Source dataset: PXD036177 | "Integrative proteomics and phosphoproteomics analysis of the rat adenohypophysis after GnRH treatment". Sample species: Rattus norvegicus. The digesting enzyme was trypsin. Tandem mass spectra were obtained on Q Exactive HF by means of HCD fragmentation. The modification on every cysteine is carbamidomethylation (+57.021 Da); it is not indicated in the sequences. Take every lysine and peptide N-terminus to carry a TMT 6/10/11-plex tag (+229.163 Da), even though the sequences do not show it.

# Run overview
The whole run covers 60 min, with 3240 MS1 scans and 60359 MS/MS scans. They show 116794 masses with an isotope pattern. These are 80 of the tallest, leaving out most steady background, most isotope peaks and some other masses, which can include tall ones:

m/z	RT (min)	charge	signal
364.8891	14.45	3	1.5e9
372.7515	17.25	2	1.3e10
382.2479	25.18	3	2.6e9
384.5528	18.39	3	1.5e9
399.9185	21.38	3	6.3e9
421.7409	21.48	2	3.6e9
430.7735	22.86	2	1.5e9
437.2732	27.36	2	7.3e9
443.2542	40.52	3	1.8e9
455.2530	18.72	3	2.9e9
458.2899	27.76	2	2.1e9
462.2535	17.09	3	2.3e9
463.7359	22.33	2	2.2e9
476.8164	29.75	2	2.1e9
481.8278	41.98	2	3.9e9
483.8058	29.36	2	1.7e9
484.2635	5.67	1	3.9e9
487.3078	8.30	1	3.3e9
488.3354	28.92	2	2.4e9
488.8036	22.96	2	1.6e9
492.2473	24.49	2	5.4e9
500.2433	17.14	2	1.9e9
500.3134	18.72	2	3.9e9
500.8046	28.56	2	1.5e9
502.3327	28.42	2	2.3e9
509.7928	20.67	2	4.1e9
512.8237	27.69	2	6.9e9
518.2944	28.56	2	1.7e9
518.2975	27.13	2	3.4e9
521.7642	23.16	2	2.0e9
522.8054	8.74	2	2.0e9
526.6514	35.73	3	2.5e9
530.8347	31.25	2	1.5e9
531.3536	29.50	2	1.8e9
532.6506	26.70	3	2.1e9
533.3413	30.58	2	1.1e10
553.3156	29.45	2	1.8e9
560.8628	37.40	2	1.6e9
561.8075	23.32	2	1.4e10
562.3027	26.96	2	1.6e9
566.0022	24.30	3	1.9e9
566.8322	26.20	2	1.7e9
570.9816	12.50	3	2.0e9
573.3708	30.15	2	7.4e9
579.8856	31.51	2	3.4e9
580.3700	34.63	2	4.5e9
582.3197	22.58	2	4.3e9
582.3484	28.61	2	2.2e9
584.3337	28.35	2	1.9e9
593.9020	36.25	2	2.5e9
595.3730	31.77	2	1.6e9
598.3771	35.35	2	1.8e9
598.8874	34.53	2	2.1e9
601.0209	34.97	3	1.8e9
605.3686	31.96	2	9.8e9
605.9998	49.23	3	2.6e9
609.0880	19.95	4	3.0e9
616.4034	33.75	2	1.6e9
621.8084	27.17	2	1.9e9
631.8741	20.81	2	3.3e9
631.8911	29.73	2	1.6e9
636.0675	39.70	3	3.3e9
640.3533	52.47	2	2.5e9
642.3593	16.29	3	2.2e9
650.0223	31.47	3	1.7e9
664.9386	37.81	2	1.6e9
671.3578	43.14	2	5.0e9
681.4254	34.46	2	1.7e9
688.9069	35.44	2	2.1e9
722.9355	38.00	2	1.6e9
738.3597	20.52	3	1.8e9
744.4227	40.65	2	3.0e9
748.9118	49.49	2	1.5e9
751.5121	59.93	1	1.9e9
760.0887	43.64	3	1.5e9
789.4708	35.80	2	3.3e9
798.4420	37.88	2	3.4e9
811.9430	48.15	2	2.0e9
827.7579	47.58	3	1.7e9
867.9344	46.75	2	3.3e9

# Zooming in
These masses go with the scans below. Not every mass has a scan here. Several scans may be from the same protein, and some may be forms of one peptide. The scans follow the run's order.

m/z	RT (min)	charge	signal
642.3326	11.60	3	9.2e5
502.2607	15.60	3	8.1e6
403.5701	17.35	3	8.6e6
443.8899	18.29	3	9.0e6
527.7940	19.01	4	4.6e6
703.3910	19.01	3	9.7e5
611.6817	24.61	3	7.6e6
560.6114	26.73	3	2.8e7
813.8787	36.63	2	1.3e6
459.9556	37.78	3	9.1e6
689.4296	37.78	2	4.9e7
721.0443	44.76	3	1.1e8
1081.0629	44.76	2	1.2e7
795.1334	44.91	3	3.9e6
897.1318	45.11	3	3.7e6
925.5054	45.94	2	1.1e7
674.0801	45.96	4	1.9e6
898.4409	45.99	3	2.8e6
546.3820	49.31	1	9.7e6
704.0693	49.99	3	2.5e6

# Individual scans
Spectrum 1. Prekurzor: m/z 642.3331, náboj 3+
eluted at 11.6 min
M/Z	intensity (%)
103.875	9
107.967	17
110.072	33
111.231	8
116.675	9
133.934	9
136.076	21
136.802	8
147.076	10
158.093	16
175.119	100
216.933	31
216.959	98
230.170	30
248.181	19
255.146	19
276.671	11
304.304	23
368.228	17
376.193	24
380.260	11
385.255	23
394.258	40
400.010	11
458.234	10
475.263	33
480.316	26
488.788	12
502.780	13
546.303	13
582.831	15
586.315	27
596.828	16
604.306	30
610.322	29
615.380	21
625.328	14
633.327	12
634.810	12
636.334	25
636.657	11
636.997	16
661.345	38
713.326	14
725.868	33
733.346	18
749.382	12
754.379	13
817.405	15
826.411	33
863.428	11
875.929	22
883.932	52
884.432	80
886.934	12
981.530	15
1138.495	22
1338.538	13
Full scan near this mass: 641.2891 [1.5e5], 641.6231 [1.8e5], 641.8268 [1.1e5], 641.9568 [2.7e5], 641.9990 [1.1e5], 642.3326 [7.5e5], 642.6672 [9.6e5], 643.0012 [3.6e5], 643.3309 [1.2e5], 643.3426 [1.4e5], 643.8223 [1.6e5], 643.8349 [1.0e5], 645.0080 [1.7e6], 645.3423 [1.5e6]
Interpretation: KAEGCSTEEGSGVR, near certain
Peaks accounted for: 175.12 [y1] | 394.26 [b3(2+)] | 661.35 [b8(2+)] | 826.41 [b12(2+)] | 475.26 [y5] | 725.87 [b9(2+)] | 604.31 [y6] | 230.17 [cleaved tag] | 636.33 [prec-H2O(3+)] | 385.26 [b3-H2O(2+)] | 875.93 [b13(2+)] | 1138.50 [y11] | 733.35 [y7] | 596.83 [b7(2+)] | 158.09 [y1-NH3] | 637.00 [prec-NH3(3+) isotope] | 817.41 [b12-H2O(2+)] | 546.30 [b6(2+)] | 1338.54 [y13] | 754.38 [b10(2+)] | 502.78 [b5(2+)] | 636.66 [prec-NH3(3+)] | 458.23 [y5-NH3]

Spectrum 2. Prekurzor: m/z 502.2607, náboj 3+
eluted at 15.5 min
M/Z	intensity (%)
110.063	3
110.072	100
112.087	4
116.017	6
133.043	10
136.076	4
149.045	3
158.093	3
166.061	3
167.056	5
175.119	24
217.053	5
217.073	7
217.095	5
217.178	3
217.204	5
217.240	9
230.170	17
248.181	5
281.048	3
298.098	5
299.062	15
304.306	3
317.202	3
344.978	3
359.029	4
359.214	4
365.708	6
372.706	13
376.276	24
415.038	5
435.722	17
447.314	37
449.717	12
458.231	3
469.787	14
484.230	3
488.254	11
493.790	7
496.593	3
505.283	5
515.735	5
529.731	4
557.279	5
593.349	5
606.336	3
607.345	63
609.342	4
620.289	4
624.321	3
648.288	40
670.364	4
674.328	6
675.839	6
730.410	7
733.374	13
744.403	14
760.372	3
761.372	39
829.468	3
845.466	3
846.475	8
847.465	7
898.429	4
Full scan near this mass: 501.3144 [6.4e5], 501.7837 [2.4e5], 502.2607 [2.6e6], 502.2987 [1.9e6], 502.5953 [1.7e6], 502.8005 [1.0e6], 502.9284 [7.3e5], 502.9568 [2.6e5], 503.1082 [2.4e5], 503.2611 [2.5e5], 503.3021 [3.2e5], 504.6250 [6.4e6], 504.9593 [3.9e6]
Interpretation: EECIHCAK, near certain
Peaks accounted for: 110.07 [immonium H] | 607.35 [y3] | 648.29 [b3] | 761.37 [b4] | 447.31 [y2] | 376.28 [y1] | 230.17 [cleaved tag] | 744.40 [y4] | 372.71 [y4(2+)] | 733.37 [a4] | 449.72 [b5(2+)] | 488.25 [b2] | 133.04 [immonium C(cam)] | 298.10 [int. HC] | 898.43 [b5] | 529.73 [b6(2+)] | 359.21 [b1] | 620.29 [a3]

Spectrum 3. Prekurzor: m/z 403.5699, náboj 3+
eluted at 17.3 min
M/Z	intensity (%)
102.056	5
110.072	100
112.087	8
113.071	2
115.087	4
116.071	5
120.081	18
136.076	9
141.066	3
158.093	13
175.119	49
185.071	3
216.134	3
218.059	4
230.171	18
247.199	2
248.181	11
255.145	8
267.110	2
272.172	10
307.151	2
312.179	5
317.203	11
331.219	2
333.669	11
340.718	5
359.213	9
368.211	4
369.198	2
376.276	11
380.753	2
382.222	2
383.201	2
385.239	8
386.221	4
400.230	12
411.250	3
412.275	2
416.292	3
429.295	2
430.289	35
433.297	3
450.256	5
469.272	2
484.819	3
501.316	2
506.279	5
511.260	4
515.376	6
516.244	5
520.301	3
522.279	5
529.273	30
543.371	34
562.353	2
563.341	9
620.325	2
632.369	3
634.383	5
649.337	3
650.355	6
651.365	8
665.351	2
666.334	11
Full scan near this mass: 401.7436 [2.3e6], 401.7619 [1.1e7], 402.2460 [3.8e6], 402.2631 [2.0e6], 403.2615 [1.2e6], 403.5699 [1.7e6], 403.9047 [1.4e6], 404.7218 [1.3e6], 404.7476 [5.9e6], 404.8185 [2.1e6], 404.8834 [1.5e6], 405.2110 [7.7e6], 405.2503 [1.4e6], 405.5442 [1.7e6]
Interpretation: SLLHEQPR, near certain
Peaks accounted for: 110.07 [immonium H] | 175.12 [y1] | 430.29 [b2] | 543.37 [b3] | 529.27 [y4] | 230.17 [cleaved tag] | 158.09 [y1-NH3] | 400.23 [y3] | 317.20 [b1] | 666.33 [y5] | 333.67 [y5(2+)] | 272.17 [y2] | 255.15 [y2-NH3] | 112.09 [immonium R-NH3] | 515.38 [a3] | 102.06 [immonium E] | 340.72 [b4(2+)] | 511.26 [y4-H2O] | 383.20 [y3-NH3] | 412.28 [b2-H2O] | 267.11 [int. HE] | 382.22 [y3-H2O] | 469.27 [b6(2+)]

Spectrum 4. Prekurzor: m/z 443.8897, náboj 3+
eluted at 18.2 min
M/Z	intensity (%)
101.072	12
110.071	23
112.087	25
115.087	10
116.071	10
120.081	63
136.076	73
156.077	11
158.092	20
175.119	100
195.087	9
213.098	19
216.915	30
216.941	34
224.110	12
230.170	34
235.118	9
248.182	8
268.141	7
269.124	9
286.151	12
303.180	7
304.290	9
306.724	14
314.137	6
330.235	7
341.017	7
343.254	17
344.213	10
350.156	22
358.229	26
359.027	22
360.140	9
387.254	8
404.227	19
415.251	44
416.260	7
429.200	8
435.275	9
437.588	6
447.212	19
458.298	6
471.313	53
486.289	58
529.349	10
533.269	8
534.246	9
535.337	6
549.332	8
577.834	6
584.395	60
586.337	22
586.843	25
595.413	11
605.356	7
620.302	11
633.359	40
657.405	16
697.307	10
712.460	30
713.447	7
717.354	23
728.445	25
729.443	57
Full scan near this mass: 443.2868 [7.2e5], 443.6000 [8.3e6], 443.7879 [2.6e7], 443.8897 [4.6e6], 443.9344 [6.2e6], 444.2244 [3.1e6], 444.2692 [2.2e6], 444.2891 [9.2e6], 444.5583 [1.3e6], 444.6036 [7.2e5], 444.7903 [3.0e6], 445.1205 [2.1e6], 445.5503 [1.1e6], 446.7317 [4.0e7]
Interpretation: NAAFYSPHGH, near certain
Peaks accounted for: 136.08 [immonium Y] | 120.08 [immonium F] | 486.29 [b3] | 415.25 [b2] | 633.36 [b4] | 230.17 [cleaved tag] | 110.07 [immonium H] | 350.16 [y3] | 213.10 [y2] | 447.21 [y4] | 224.11 [y4(2+)] | 156.08 [y1] | 344.21 [b1] | 697.31 [y6] | 534.25 [y5] | 195.09 [y2-H2O] | 429.20 [y4-H2O] | 387.25 [a2] | 458.30 [a3]

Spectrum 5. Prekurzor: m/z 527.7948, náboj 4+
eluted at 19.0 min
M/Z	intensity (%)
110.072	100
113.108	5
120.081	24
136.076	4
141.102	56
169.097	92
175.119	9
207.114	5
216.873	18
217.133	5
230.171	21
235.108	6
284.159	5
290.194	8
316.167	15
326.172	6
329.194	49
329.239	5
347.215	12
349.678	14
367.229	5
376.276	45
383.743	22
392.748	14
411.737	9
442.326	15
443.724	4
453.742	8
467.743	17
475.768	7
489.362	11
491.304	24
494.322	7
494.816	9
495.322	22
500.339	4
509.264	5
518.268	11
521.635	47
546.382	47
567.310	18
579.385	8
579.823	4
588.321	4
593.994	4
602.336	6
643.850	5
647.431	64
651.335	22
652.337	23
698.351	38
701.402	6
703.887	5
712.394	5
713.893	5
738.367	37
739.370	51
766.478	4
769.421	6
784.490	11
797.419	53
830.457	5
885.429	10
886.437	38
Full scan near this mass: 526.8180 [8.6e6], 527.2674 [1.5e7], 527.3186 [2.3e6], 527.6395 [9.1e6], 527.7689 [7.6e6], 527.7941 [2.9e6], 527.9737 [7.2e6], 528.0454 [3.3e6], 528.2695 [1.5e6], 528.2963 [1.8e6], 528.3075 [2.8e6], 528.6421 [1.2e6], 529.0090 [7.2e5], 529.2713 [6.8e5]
Interpretation: VLHNEQEVEKDPGR, near certain
Peaks accounted for: 110.07 [immonium H] | 329.19 [y3] | 230.17 [cleaved tag] | 442.33 [b2] | 347.22 [b4(2+)] | 411.74 [b5(2+)] | 175.12 [y1] | 579.39 [b3] | 290.19 [b3(2+)] | 475.77 [b6(2+)] | 329.24 [b1] | 643.85 [y9(2+)] | 579.82 [y8(2+)] | 593.99 [b11(3+)]

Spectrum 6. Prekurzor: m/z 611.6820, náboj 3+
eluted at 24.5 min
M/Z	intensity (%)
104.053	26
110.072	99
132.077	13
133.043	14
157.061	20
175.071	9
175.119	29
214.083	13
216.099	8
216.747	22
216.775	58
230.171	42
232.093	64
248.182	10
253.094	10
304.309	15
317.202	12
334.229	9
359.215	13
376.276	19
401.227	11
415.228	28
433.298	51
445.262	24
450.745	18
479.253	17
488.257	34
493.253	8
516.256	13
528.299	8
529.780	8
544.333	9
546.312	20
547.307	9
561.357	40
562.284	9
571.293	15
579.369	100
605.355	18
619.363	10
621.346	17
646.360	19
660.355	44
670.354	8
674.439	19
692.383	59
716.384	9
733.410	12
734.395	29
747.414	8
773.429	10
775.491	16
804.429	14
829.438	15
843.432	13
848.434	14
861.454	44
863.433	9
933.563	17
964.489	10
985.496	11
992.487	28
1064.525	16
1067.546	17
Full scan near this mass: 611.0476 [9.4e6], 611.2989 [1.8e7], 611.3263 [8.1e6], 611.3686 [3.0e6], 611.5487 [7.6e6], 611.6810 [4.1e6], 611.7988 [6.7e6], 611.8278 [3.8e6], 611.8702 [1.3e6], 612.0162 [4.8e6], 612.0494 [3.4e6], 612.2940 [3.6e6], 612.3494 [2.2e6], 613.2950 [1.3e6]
Interpretation: EVYAHAGTTLQGK, near certain
Peaks accounted for: 110.07 [immonium H] | 692.38 [b4] | 433.30 [y2] | 230.17 [cleaved tag] | 561.36 [y3] | 415.23 [b5(2+)] | 674.44 [y4] | 376.28 [y1] | 450.75 [b6(2+)] | 933.56 [y7] | 621.35 [b3] | 479.25 [b7(2+)] | 775.49 [y5] | 571.29 [b9-H2O(2+)] | 829.44 [b5] | 359.22 [b1] | 544.33 [y3-NH3] | 529.78 [b8(2+)]

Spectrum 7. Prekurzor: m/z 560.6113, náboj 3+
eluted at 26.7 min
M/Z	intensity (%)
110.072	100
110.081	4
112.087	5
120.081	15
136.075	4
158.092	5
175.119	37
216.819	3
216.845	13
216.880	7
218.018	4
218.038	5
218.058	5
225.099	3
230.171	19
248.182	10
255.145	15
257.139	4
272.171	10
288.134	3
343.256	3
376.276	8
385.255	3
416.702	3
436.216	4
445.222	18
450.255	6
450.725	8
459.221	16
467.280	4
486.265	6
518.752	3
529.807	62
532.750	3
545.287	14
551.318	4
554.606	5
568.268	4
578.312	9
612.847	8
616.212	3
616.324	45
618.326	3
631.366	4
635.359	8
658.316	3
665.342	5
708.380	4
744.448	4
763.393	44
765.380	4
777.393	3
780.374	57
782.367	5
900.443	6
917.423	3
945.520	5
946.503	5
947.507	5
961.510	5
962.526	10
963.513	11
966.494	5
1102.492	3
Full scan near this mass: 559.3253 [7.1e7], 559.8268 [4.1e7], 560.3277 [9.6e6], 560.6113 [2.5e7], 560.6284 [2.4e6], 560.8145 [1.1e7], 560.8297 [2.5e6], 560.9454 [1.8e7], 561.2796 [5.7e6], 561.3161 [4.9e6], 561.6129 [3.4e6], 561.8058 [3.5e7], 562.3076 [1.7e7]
Interpretation: GYQSDHFACLPR, near certain
Peaks accounted for: 110.07 [immonium H] | 780.37 [b5] | 616.32 [y5] | 763.39 [y6] | 175.12 [y1] | 230.17 [cleaved tag] | 459.22 [b6(2+)] | 120.08 [immonium F] | 255.15 [y2-NH3] | 545.29 [y4] | 272.17 [y2] | 578.31 [b3] | 450.73 [y7(2+)] | 450.26 [b2] | 900.44 [y7] | 112.09 [immonium R-NH3] | 665.34 [b4] | 158.09 [y1-NH3] | 554.61 [prec-H2O(3+)] | 136.08 [immonium Y] | 568.27 [b8(2+)] | 917.42 [b6] | 385.26 [y3] | 532.75 [b7(2+)] | 1102.49 [y9]

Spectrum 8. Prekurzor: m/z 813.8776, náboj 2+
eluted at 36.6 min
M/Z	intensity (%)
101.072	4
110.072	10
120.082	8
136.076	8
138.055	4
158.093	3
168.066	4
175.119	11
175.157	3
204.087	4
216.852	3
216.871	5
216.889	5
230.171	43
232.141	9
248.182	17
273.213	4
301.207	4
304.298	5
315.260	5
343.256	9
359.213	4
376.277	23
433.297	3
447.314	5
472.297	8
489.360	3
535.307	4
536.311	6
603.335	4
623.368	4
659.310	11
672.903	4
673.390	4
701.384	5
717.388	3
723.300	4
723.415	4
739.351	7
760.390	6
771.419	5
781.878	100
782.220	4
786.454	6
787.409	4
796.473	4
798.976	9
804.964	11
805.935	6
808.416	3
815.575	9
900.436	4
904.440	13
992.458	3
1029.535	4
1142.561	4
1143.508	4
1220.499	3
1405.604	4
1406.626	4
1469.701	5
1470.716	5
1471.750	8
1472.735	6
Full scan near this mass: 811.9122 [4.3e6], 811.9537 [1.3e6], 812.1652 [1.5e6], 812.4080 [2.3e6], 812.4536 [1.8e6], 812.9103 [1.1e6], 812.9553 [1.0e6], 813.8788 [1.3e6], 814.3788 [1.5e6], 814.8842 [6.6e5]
Interpretation: IEMWDSM[Oxidation]QEGR, very likely
Peaks accounted for: 781.88 [prec-CH4SO(2+)] | 230.17 [cleaved tag] | 904.44 [b5] | 659.31 [y6-CH4SO] | 175.12 [y1] | 232.14 [y2] | 343.26 [b1] | 472.30 [b2] | 771.42 [b4-H2O] | 315.26 [a1] | 603.34 [b3] | 723.30 [y6] | 101.07 [immonium Q] | 158.09 [y1-NH3] | 1220.50 [y10-CH4SO]

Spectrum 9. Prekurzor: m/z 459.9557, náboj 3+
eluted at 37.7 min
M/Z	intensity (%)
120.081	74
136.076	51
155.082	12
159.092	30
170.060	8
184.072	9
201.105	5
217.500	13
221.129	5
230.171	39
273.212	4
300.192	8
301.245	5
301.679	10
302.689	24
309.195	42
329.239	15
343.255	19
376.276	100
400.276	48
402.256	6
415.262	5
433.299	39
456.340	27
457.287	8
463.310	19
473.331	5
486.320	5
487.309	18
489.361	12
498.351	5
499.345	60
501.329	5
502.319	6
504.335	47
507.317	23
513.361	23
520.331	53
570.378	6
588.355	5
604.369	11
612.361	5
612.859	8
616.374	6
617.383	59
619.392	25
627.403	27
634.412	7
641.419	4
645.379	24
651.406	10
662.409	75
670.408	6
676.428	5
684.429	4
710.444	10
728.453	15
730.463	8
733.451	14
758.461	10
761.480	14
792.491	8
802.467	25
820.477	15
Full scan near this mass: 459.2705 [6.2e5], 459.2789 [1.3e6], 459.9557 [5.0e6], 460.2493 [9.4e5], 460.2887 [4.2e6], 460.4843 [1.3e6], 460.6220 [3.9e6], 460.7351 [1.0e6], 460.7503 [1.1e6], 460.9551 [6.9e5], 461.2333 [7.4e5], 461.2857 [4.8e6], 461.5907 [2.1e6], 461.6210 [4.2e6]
Interpretation: VAVYVPGSK, near certain
Peaks accounted for: 376.28 [y1] | 662.41 [b4] | 499.35 [b3] | 617.38 [y4] | 520.33 [y3] | 136.08 [immonium Y] | 400.28 [b2] | 309.20 [y4(2+)] | 230.17 [cleaved tag] | 463.31 [y2] | 329.24 [b1] | 761.48 [b5] | 155.08 [int. PG] | 300.19 [y4-H2O(2+)] | 634.41 [a4] | 502.32 [y3-H2O] | 301.25 [a1]

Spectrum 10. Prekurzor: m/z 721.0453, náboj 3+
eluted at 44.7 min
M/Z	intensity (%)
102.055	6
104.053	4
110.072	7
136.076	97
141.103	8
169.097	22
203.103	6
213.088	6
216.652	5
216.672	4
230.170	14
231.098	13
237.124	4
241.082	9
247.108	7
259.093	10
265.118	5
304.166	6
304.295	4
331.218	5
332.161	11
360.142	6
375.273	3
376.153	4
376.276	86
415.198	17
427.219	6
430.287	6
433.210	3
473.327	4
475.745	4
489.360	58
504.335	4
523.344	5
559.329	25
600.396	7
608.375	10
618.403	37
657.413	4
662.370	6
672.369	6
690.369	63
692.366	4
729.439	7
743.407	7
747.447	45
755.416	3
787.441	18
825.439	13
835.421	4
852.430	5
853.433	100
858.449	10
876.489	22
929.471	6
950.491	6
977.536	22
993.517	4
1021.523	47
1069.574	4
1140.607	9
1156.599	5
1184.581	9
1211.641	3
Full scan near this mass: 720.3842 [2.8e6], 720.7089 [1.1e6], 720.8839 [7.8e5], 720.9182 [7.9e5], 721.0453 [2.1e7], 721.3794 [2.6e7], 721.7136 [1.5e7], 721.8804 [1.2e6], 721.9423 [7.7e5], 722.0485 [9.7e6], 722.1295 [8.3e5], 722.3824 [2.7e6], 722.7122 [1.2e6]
Interpretation: TVEMYPAYTEEELK, near certain
Peaks accounted for: 853.43 [b5] | 136.08 [immonium Y] | 376.28 [y1] | 690.37 [b4] | 489.36 [y2] | 1021.52 [b7] | 747.45 [y4] | 618.40 [y3] | 559.33 [b3] | 876.49 [y5] | 977.54 [y6] | 169.10 [int. PA] | 230.17 [cleaved tag] | 825.44 [a5] | 231.10 [int. TE] | 332.16 [int. YPA] | 259.09 [int. EE] | 241.08 [int. EE-H2O] | 1184.58 [b8] | 1140.61 [y7] | 141.10 [int. PA-CO] | 600.40 [y3-H2O] | 729.44 [y4-H2O] | 247.11 [int. YT-H2O] | 430.29 [b2] | 203.10 [int. TE-CO] | 950.49 [b6] | 360.14 [int. TEE] | 102.06 [immonium E] | 213.09 [int. TE-H2O] | 662.37 [a4] | 1156.60 [a8] | 265.12 [int. YT] | 331.22 [b1] | 835.42 [b5-H2O] | 237.12 [int. YT-CO] | 104.05 [immonium M] | 433.21 [int. PAYT] | 1211.64 [y8]

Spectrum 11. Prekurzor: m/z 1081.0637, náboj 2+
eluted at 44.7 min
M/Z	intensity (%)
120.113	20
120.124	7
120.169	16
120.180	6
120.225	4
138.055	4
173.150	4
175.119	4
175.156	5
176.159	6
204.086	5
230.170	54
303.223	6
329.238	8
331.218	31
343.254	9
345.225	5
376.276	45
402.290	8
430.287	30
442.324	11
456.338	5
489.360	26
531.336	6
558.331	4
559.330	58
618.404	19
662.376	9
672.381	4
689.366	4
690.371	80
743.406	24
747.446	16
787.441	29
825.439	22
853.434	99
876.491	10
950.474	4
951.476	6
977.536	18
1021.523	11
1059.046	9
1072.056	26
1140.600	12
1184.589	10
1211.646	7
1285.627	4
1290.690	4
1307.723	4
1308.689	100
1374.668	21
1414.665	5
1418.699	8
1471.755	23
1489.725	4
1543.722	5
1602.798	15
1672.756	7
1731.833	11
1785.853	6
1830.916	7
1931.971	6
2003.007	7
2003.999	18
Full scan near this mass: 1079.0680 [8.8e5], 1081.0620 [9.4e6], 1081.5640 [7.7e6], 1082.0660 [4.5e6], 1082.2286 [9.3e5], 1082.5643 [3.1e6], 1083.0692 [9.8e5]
The same neutral mass as scan 10, in a different charge state and at about the same time. Recurring here: that scan's y1, y2, y3, y4, y5, y6, y7 and y8.
Interpretation: TVEMYPAYTEEELK, near certain
Peaks accounted for: 1308.69 [y9] | 853.43 [b5] | 690.37 [b4] | 559.33 [b3] | 230.17 [cleaved tag] | 376.28 [y1] | 331.22 [b1] | 430.29 [b2] | 489.36 [y2] | 1072.06 [prec-H2O(2+)] | 1471.76 [y10] | 825.44 [a5] | 618.40 [y3] | 977.54 [y6] | 747.45 [y4] | 1602.80 [y11] | 1140.60 [y7] | 1731.83 [y12] | 1021.52 [b7] | 1184.59 [b8] | 876.49 [y5] | 662.38 [a4] | 402.29 [a2] | 1830.92 [y13] | 1211.65 [y8] | 1672.76 [b12] | 531.34 [a3] | 1785.85 [b13] | 303.22 [a1] | 1414.67 [b10] | 1543.72 [b11] | 1290.69 [y9-H2O] | 1285.63 [b9]

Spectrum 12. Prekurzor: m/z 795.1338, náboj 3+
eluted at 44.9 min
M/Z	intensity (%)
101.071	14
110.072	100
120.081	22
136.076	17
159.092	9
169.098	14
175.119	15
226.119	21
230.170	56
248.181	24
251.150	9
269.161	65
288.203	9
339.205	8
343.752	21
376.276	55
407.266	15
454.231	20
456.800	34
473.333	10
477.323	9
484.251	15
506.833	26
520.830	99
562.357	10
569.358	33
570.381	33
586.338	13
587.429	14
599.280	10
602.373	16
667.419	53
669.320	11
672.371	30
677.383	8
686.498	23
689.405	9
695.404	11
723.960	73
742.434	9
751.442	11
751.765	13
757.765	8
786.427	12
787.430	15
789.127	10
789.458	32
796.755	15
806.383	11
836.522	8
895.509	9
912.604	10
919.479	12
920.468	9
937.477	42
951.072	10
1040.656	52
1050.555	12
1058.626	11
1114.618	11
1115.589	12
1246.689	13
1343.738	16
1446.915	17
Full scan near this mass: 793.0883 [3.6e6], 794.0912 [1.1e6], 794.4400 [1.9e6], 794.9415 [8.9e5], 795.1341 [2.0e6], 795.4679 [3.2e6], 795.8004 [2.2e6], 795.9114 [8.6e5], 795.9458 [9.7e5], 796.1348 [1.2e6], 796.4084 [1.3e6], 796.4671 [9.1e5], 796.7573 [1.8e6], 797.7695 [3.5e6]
Interpretation: KVPEQPPVLPQLDSQHL, near certain
Peaks accounted for: 110.07 [immonium H] | 520.83 [b5(2+)] | 723.96 [b9(2+)] | 269.16 [y2] | 230.17 [cleaved tag] | 667.42 [b8(2+)] | 1040.66 [b5] | 937.48 [y8] | 456.80 [b4(2+)] | 569.36 [b6(2+)] | 789.46 [prec-NH3(3+)] | 672.37 [y12(2+)] | 686.50 [b2] | 343.75 [b2(2+)] | 226.12 [int. QP] | 454.23 [int. VPEQ] | 1446.92 [b9] | 1343.74 [y12] | 484.25 [y4] | 407.27 [int. PPVL] | 101.07 [immonium Q] | 587.43 [b1] | 1246.69 [y11] | 1050.56 [y9] | 669.32 [int. PQLDSQ] | 599.28 [y5] | 912.60 [b4] | 789.13 [prec-H2O(3+)] | 251.15 [y2-H2O] | 836.52 [b11(2+)] | 339.21 [int. LPQ]

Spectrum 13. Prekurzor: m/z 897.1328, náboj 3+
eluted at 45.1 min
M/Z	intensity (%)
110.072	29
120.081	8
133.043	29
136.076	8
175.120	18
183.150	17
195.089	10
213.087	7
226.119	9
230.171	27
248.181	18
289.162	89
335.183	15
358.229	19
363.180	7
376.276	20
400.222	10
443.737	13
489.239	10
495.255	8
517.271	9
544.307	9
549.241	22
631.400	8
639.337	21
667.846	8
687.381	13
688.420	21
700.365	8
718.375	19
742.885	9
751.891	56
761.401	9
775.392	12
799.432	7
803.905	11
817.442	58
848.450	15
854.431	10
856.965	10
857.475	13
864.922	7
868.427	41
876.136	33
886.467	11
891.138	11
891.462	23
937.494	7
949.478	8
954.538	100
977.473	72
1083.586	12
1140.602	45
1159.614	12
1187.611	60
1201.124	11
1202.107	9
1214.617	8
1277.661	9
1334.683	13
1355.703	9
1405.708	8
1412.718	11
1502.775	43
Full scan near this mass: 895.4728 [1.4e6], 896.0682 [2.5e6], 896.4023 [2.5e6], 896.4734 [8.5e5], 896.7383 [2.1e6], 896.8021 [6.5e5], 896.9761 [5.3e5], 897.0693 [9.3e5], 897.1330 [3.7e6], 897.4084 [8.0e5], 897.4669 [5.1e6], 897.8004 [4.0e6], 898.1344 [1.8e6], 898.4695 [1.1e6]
Interpretation: QWSSVCPLPAGHGEPGIAVLDNR, near certain
Peaks accounted for: 954.54 [y9] | 289.16 [y2] | 977.47 [b6] | 1187.61 [b8] | 817.44 [b5] | 751.89 [y15(2+)] | 1140.60 [y11] | 1502.78 [y15] | 868.43 [b14(2+)] | 133.04 [immonium C(cam)] | 110.07 [immonium H] | 230.17 [cleaved tag] | 891.46 [prec-NH3(3+)] | 549.24 [int. PAGHGE] | 639.34 [y12(2+)] | 718.38 [b4] | 358.23 [b1] | 175.12 [y1] | 848.45 [y17-NH3(2+)] | 1334.68 [y13] | 687.38 [y6] | 775.39 [b12(2+)] | 1159.61 [a8] | 1083.59 [y10] | 1201.12 [b21(2+)] | 1412.72 [b11] | 803.91 [b13(2+)] | 856.97 [y17(2+)] | 195.09 [int. GH] | 517.27 [y4] | 1277.66 [y12] | 226.12 [int. PAG] | 742.89 [y15-H2O(2+)] | 1355.70 [b10] | 544.31 [b2] | 667.85 [y13(2+)] | 700.37 [b4-H2O] | 1405.71 [y14] | 949.48 [a6] | 363.18 [int. PAGH] | 799.43 [b5-H2O]

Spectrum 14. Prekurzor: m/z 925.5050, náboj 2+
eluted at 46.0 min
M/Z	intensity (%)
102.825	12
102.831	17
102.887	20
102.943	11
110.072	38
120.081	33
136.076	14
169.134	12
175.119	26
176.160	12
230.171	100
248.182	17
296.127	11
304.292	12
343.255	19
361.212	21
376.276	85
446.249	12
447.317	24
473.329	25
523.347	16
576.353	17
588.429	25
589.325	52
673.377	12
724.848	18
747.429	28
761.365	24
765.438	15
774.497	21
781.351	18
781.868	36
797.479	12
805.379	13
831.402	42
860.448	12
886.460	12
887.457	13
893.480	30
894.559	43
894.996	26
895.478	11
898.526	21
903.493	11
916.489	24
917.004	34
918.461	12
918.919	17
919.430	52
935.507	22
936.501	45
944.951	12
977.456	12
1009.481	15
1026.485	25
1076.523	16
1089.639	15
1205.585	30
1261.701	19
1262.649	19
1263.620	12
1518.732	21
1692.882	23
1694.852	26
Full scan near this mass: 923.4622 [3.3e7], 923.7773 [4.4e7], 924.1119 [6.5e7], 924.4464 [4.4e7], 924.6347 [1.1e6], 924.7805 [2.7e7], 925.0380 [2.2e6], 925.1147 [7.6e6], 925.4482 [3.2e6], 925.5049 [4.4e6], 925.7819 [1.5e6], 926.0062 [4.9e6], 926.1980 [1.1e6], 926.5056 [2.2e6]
Interpretation: MLDGDVTDVVEAK, near certain
Peaks accounted for: 230.17 [cleaved tag] | 376.28 [y1] | 589.33 [b3] | 917.00 [prec-NH3(2+)] | 447.32 [y2] | 761.37 [b5] | 916.49 [prec-H2O(2+)] | 774.50 [y5] | 361.21 [b1] | 1261.70 [y10] | 576.35 [y3] | 1076.52 [b8] | 1089.64 [y8] | 860.45 [b6]

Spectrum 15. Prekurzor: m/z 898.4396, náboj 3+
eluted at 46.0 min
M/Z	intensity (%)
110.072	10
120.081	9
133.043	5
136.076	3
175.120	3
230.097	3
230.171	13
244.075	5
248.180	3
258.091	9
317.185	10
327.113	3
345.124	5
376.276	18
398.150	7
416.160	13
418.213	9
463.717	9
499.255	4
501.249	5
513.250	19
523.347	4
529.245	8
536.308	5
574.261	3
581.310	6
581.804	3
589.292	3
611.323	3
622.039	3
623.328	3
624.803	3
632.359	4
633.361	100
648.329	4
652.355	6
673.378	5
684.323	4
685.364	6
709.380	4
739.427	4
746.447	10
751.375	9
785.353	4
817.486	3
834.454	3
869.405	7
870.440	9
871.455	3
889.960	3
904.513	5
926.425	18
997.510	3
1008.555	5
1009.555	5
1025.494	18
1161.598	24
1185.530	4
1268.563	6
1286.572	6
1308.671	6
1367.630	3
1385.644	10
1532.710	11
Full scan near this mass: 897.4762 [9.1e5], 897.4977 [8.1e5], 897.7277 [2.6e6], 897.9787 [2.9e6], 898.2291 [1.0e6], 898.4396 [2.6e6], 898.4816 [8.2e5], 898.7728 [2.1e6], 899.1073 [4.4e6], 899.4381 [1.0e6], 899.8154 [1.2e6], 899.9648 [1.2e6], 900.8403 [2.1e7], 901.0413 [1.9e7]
Interpretation: TYSAGCGVCTVFPCSAIPCK, near certain
Peaks accounted for: 633.36 [y3] | 1161.60 [y8] | 376.28 [y1] | 1025.49 [b8] | 926.43 [b7] | 416.16 [int. PCSA] | 230.17 [cleaved tag] | 1532.71 [b12] | 746.45 [y4] | 1385.64 [b11] | 317.19 [y3(2+)] | 258.09 [int. PC] | 120.08 [immonium F] | 529.25 [int. PCSAI] | 869.41 [b6] | 581.31 [b3] | 1286.57 [b10] | 1308.67 [y9] | 1268.56 [b10-H2O] | 652.36 [b4] | 536.31 [y2] | 133.04 [immonium C(cam)] | 904.51 [y6] | 345.12 [int. PCS] | 1185.53 [b9] | 709.38 [b5] | 817.49 [y5] | 327.11 [int. PCS-H2O] | 230.10 [int. PC-CO] | 1367.63 [b11-H2O] | 136.08 [immonium Y]

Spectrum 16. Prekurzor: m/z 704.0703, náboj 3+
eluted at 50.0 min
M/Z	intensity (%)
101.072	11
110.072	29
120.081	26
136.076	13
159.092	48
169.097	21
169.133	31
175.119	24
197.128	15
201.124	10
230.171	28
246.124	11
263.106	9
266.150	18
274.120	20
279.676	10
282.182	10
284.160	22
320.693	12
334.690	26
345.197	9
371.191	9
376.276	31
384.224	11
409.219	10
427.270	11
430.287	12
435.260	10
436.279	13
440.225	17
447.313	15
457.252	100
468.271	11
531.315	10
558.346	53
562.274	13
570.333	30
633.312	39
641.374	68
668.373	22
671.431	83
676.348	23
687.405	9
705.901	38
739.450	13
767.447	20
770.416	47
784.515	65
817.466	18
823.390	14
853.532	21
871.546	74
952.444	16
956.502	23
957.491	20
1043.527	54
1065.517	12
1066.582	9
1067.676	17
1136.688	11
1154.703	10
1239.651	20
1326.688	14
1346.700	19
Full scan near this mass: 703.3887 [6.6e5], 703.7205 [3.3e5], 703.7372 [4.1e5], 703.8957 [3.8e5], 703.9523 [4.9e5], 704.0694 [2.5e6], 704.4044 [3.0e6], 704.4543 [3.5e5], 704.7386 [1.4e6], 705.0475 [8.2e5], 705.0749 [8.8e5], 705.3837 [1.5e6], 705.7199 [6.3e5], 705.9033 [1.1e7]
Interpretation: SIQLISPVSWEAIPNAR, near certain
Peaks accounted for: 457.25 [y4] | 671.43 [b4] | 871.55 [b6] | 641.37 [y6] | 784.52 [b5] | 1043.53 [y9] | 558.35 [b3] | 159.09 [immonium W] | 770.42 [y7] | 169.13 [int. PV-CO] | 570.33 [y5] | 230.17 [cleaved tag] | 175.12 [y1] | 956.50 [y8] | 284.16 [int. SPV] | 853.53 [b6-H2O] | 1239.65 [y11] | 274.12 [int. SW] | 266.15 [int. SPV-H2O] | 440.23 [y4-NH3] | 1067.68 [b8] | 197.13 [int. PV] | 1326.69 [y12] | 430.29 [b2] | 1136.69 [b9-H2O] | 246.12 [int. SW-CO] | 101.07 [immonium Q] | 1154.70 [b9] | 282.18 [int. AIP] | 201.12 [int. IS] | 371.19 [int. SPVS]

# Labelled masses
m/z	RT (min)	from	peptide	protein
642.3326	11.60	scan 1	KAEGCSTEEGSGVR	Cpsf1
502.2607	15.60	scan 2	EECIHCAK	Pcsk6
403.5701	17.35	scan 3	SLLHEQPR	Klhl22
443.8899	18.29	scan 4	NAAFYSPHGH	Eif2a
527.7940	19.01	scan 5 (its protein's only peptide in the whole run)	VLHNEQEVEKDPGR	Lig3 (rests on one peptide)
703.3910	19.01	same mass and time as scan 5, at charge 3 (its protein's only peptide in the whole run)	VLHNEQEVEKDPGR	Lig3 (rests on one peptide)
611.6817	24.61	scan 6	EVYAHAGTTLQGK	Klhl22
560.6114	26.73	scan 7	GYQSDHFACLPR	Timp1
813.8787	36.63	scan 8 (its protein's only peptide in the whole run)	IEMWDSM[Oxidation]QEGR	Selenos (rests on one peptide)
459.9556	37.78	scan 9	VAVYVPGSK	Eif2a
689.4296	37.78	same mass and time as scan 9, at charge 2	VAVYVPGSK	Eif2a
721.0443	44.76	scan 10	TVEMYPAYTEEELK	Nucb1
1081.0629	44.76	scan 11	TVEMYPAYTEEELK	Nucb1
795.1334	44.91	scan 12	KVPEQPPVLPQLDSQHL	Nucb1
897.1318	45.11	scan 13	QWSSVCPLPAGHGEPGIAVLDNR	Klhl22
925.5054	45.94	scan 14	MLDGDVTDVVEAK	Pcsk6
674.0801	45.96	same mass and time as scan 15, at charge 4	TYSAGCGVCTVFPCSAIPCK	Timp1
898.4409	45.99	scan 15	TYSAGCGVCTVFPCSAIPCK	Timp1
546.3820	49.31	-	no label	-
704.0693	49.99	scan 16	SIQLISPVSWEAIPNAR	Cpsf1

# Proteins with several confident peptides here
- Scans 1 and 16: 2 peptides of Cleavage and polyadenylation specific factor 1 (Cpsf1, A0A0G2JYV2). These scans cover residues 908-921 and 1071-1087 of its 1484 residues.
- Scans 2 and 14: 2 peptides of Proprotein convertase subtilisin/kexin type 6 (Pcsk6, Q63415). These scans cover residues 259-271 and 829-836 of its 937 residues.
- Scans 3, 6 and 13: 3 peptides of Kelch-like protein 22 (Klhl22, D3ZZC3). These scans cover residues 435-447, 523-545 and 596-603 of its 634 residues.
- Scans 4 and 9: 2 peptides of Eukaryotic translation initiation factor 2A (Eif2a, D3ZUV3). These scans cover residues 192-200 and 326-335 of its 589 residues.
- Scans 7 and 15: 2 peptides of Metalloproteinase inhibitor 1 (Timp1, P30120). These scans cover residues 142-161 and 181-192 of its 217 residues.
- Scans 10, 11 and 12: 2 peptides of Nucleobindin-1 (Nucb1, Q63083). These scans cover residues 334-347 and 443-459 of its 459 residues.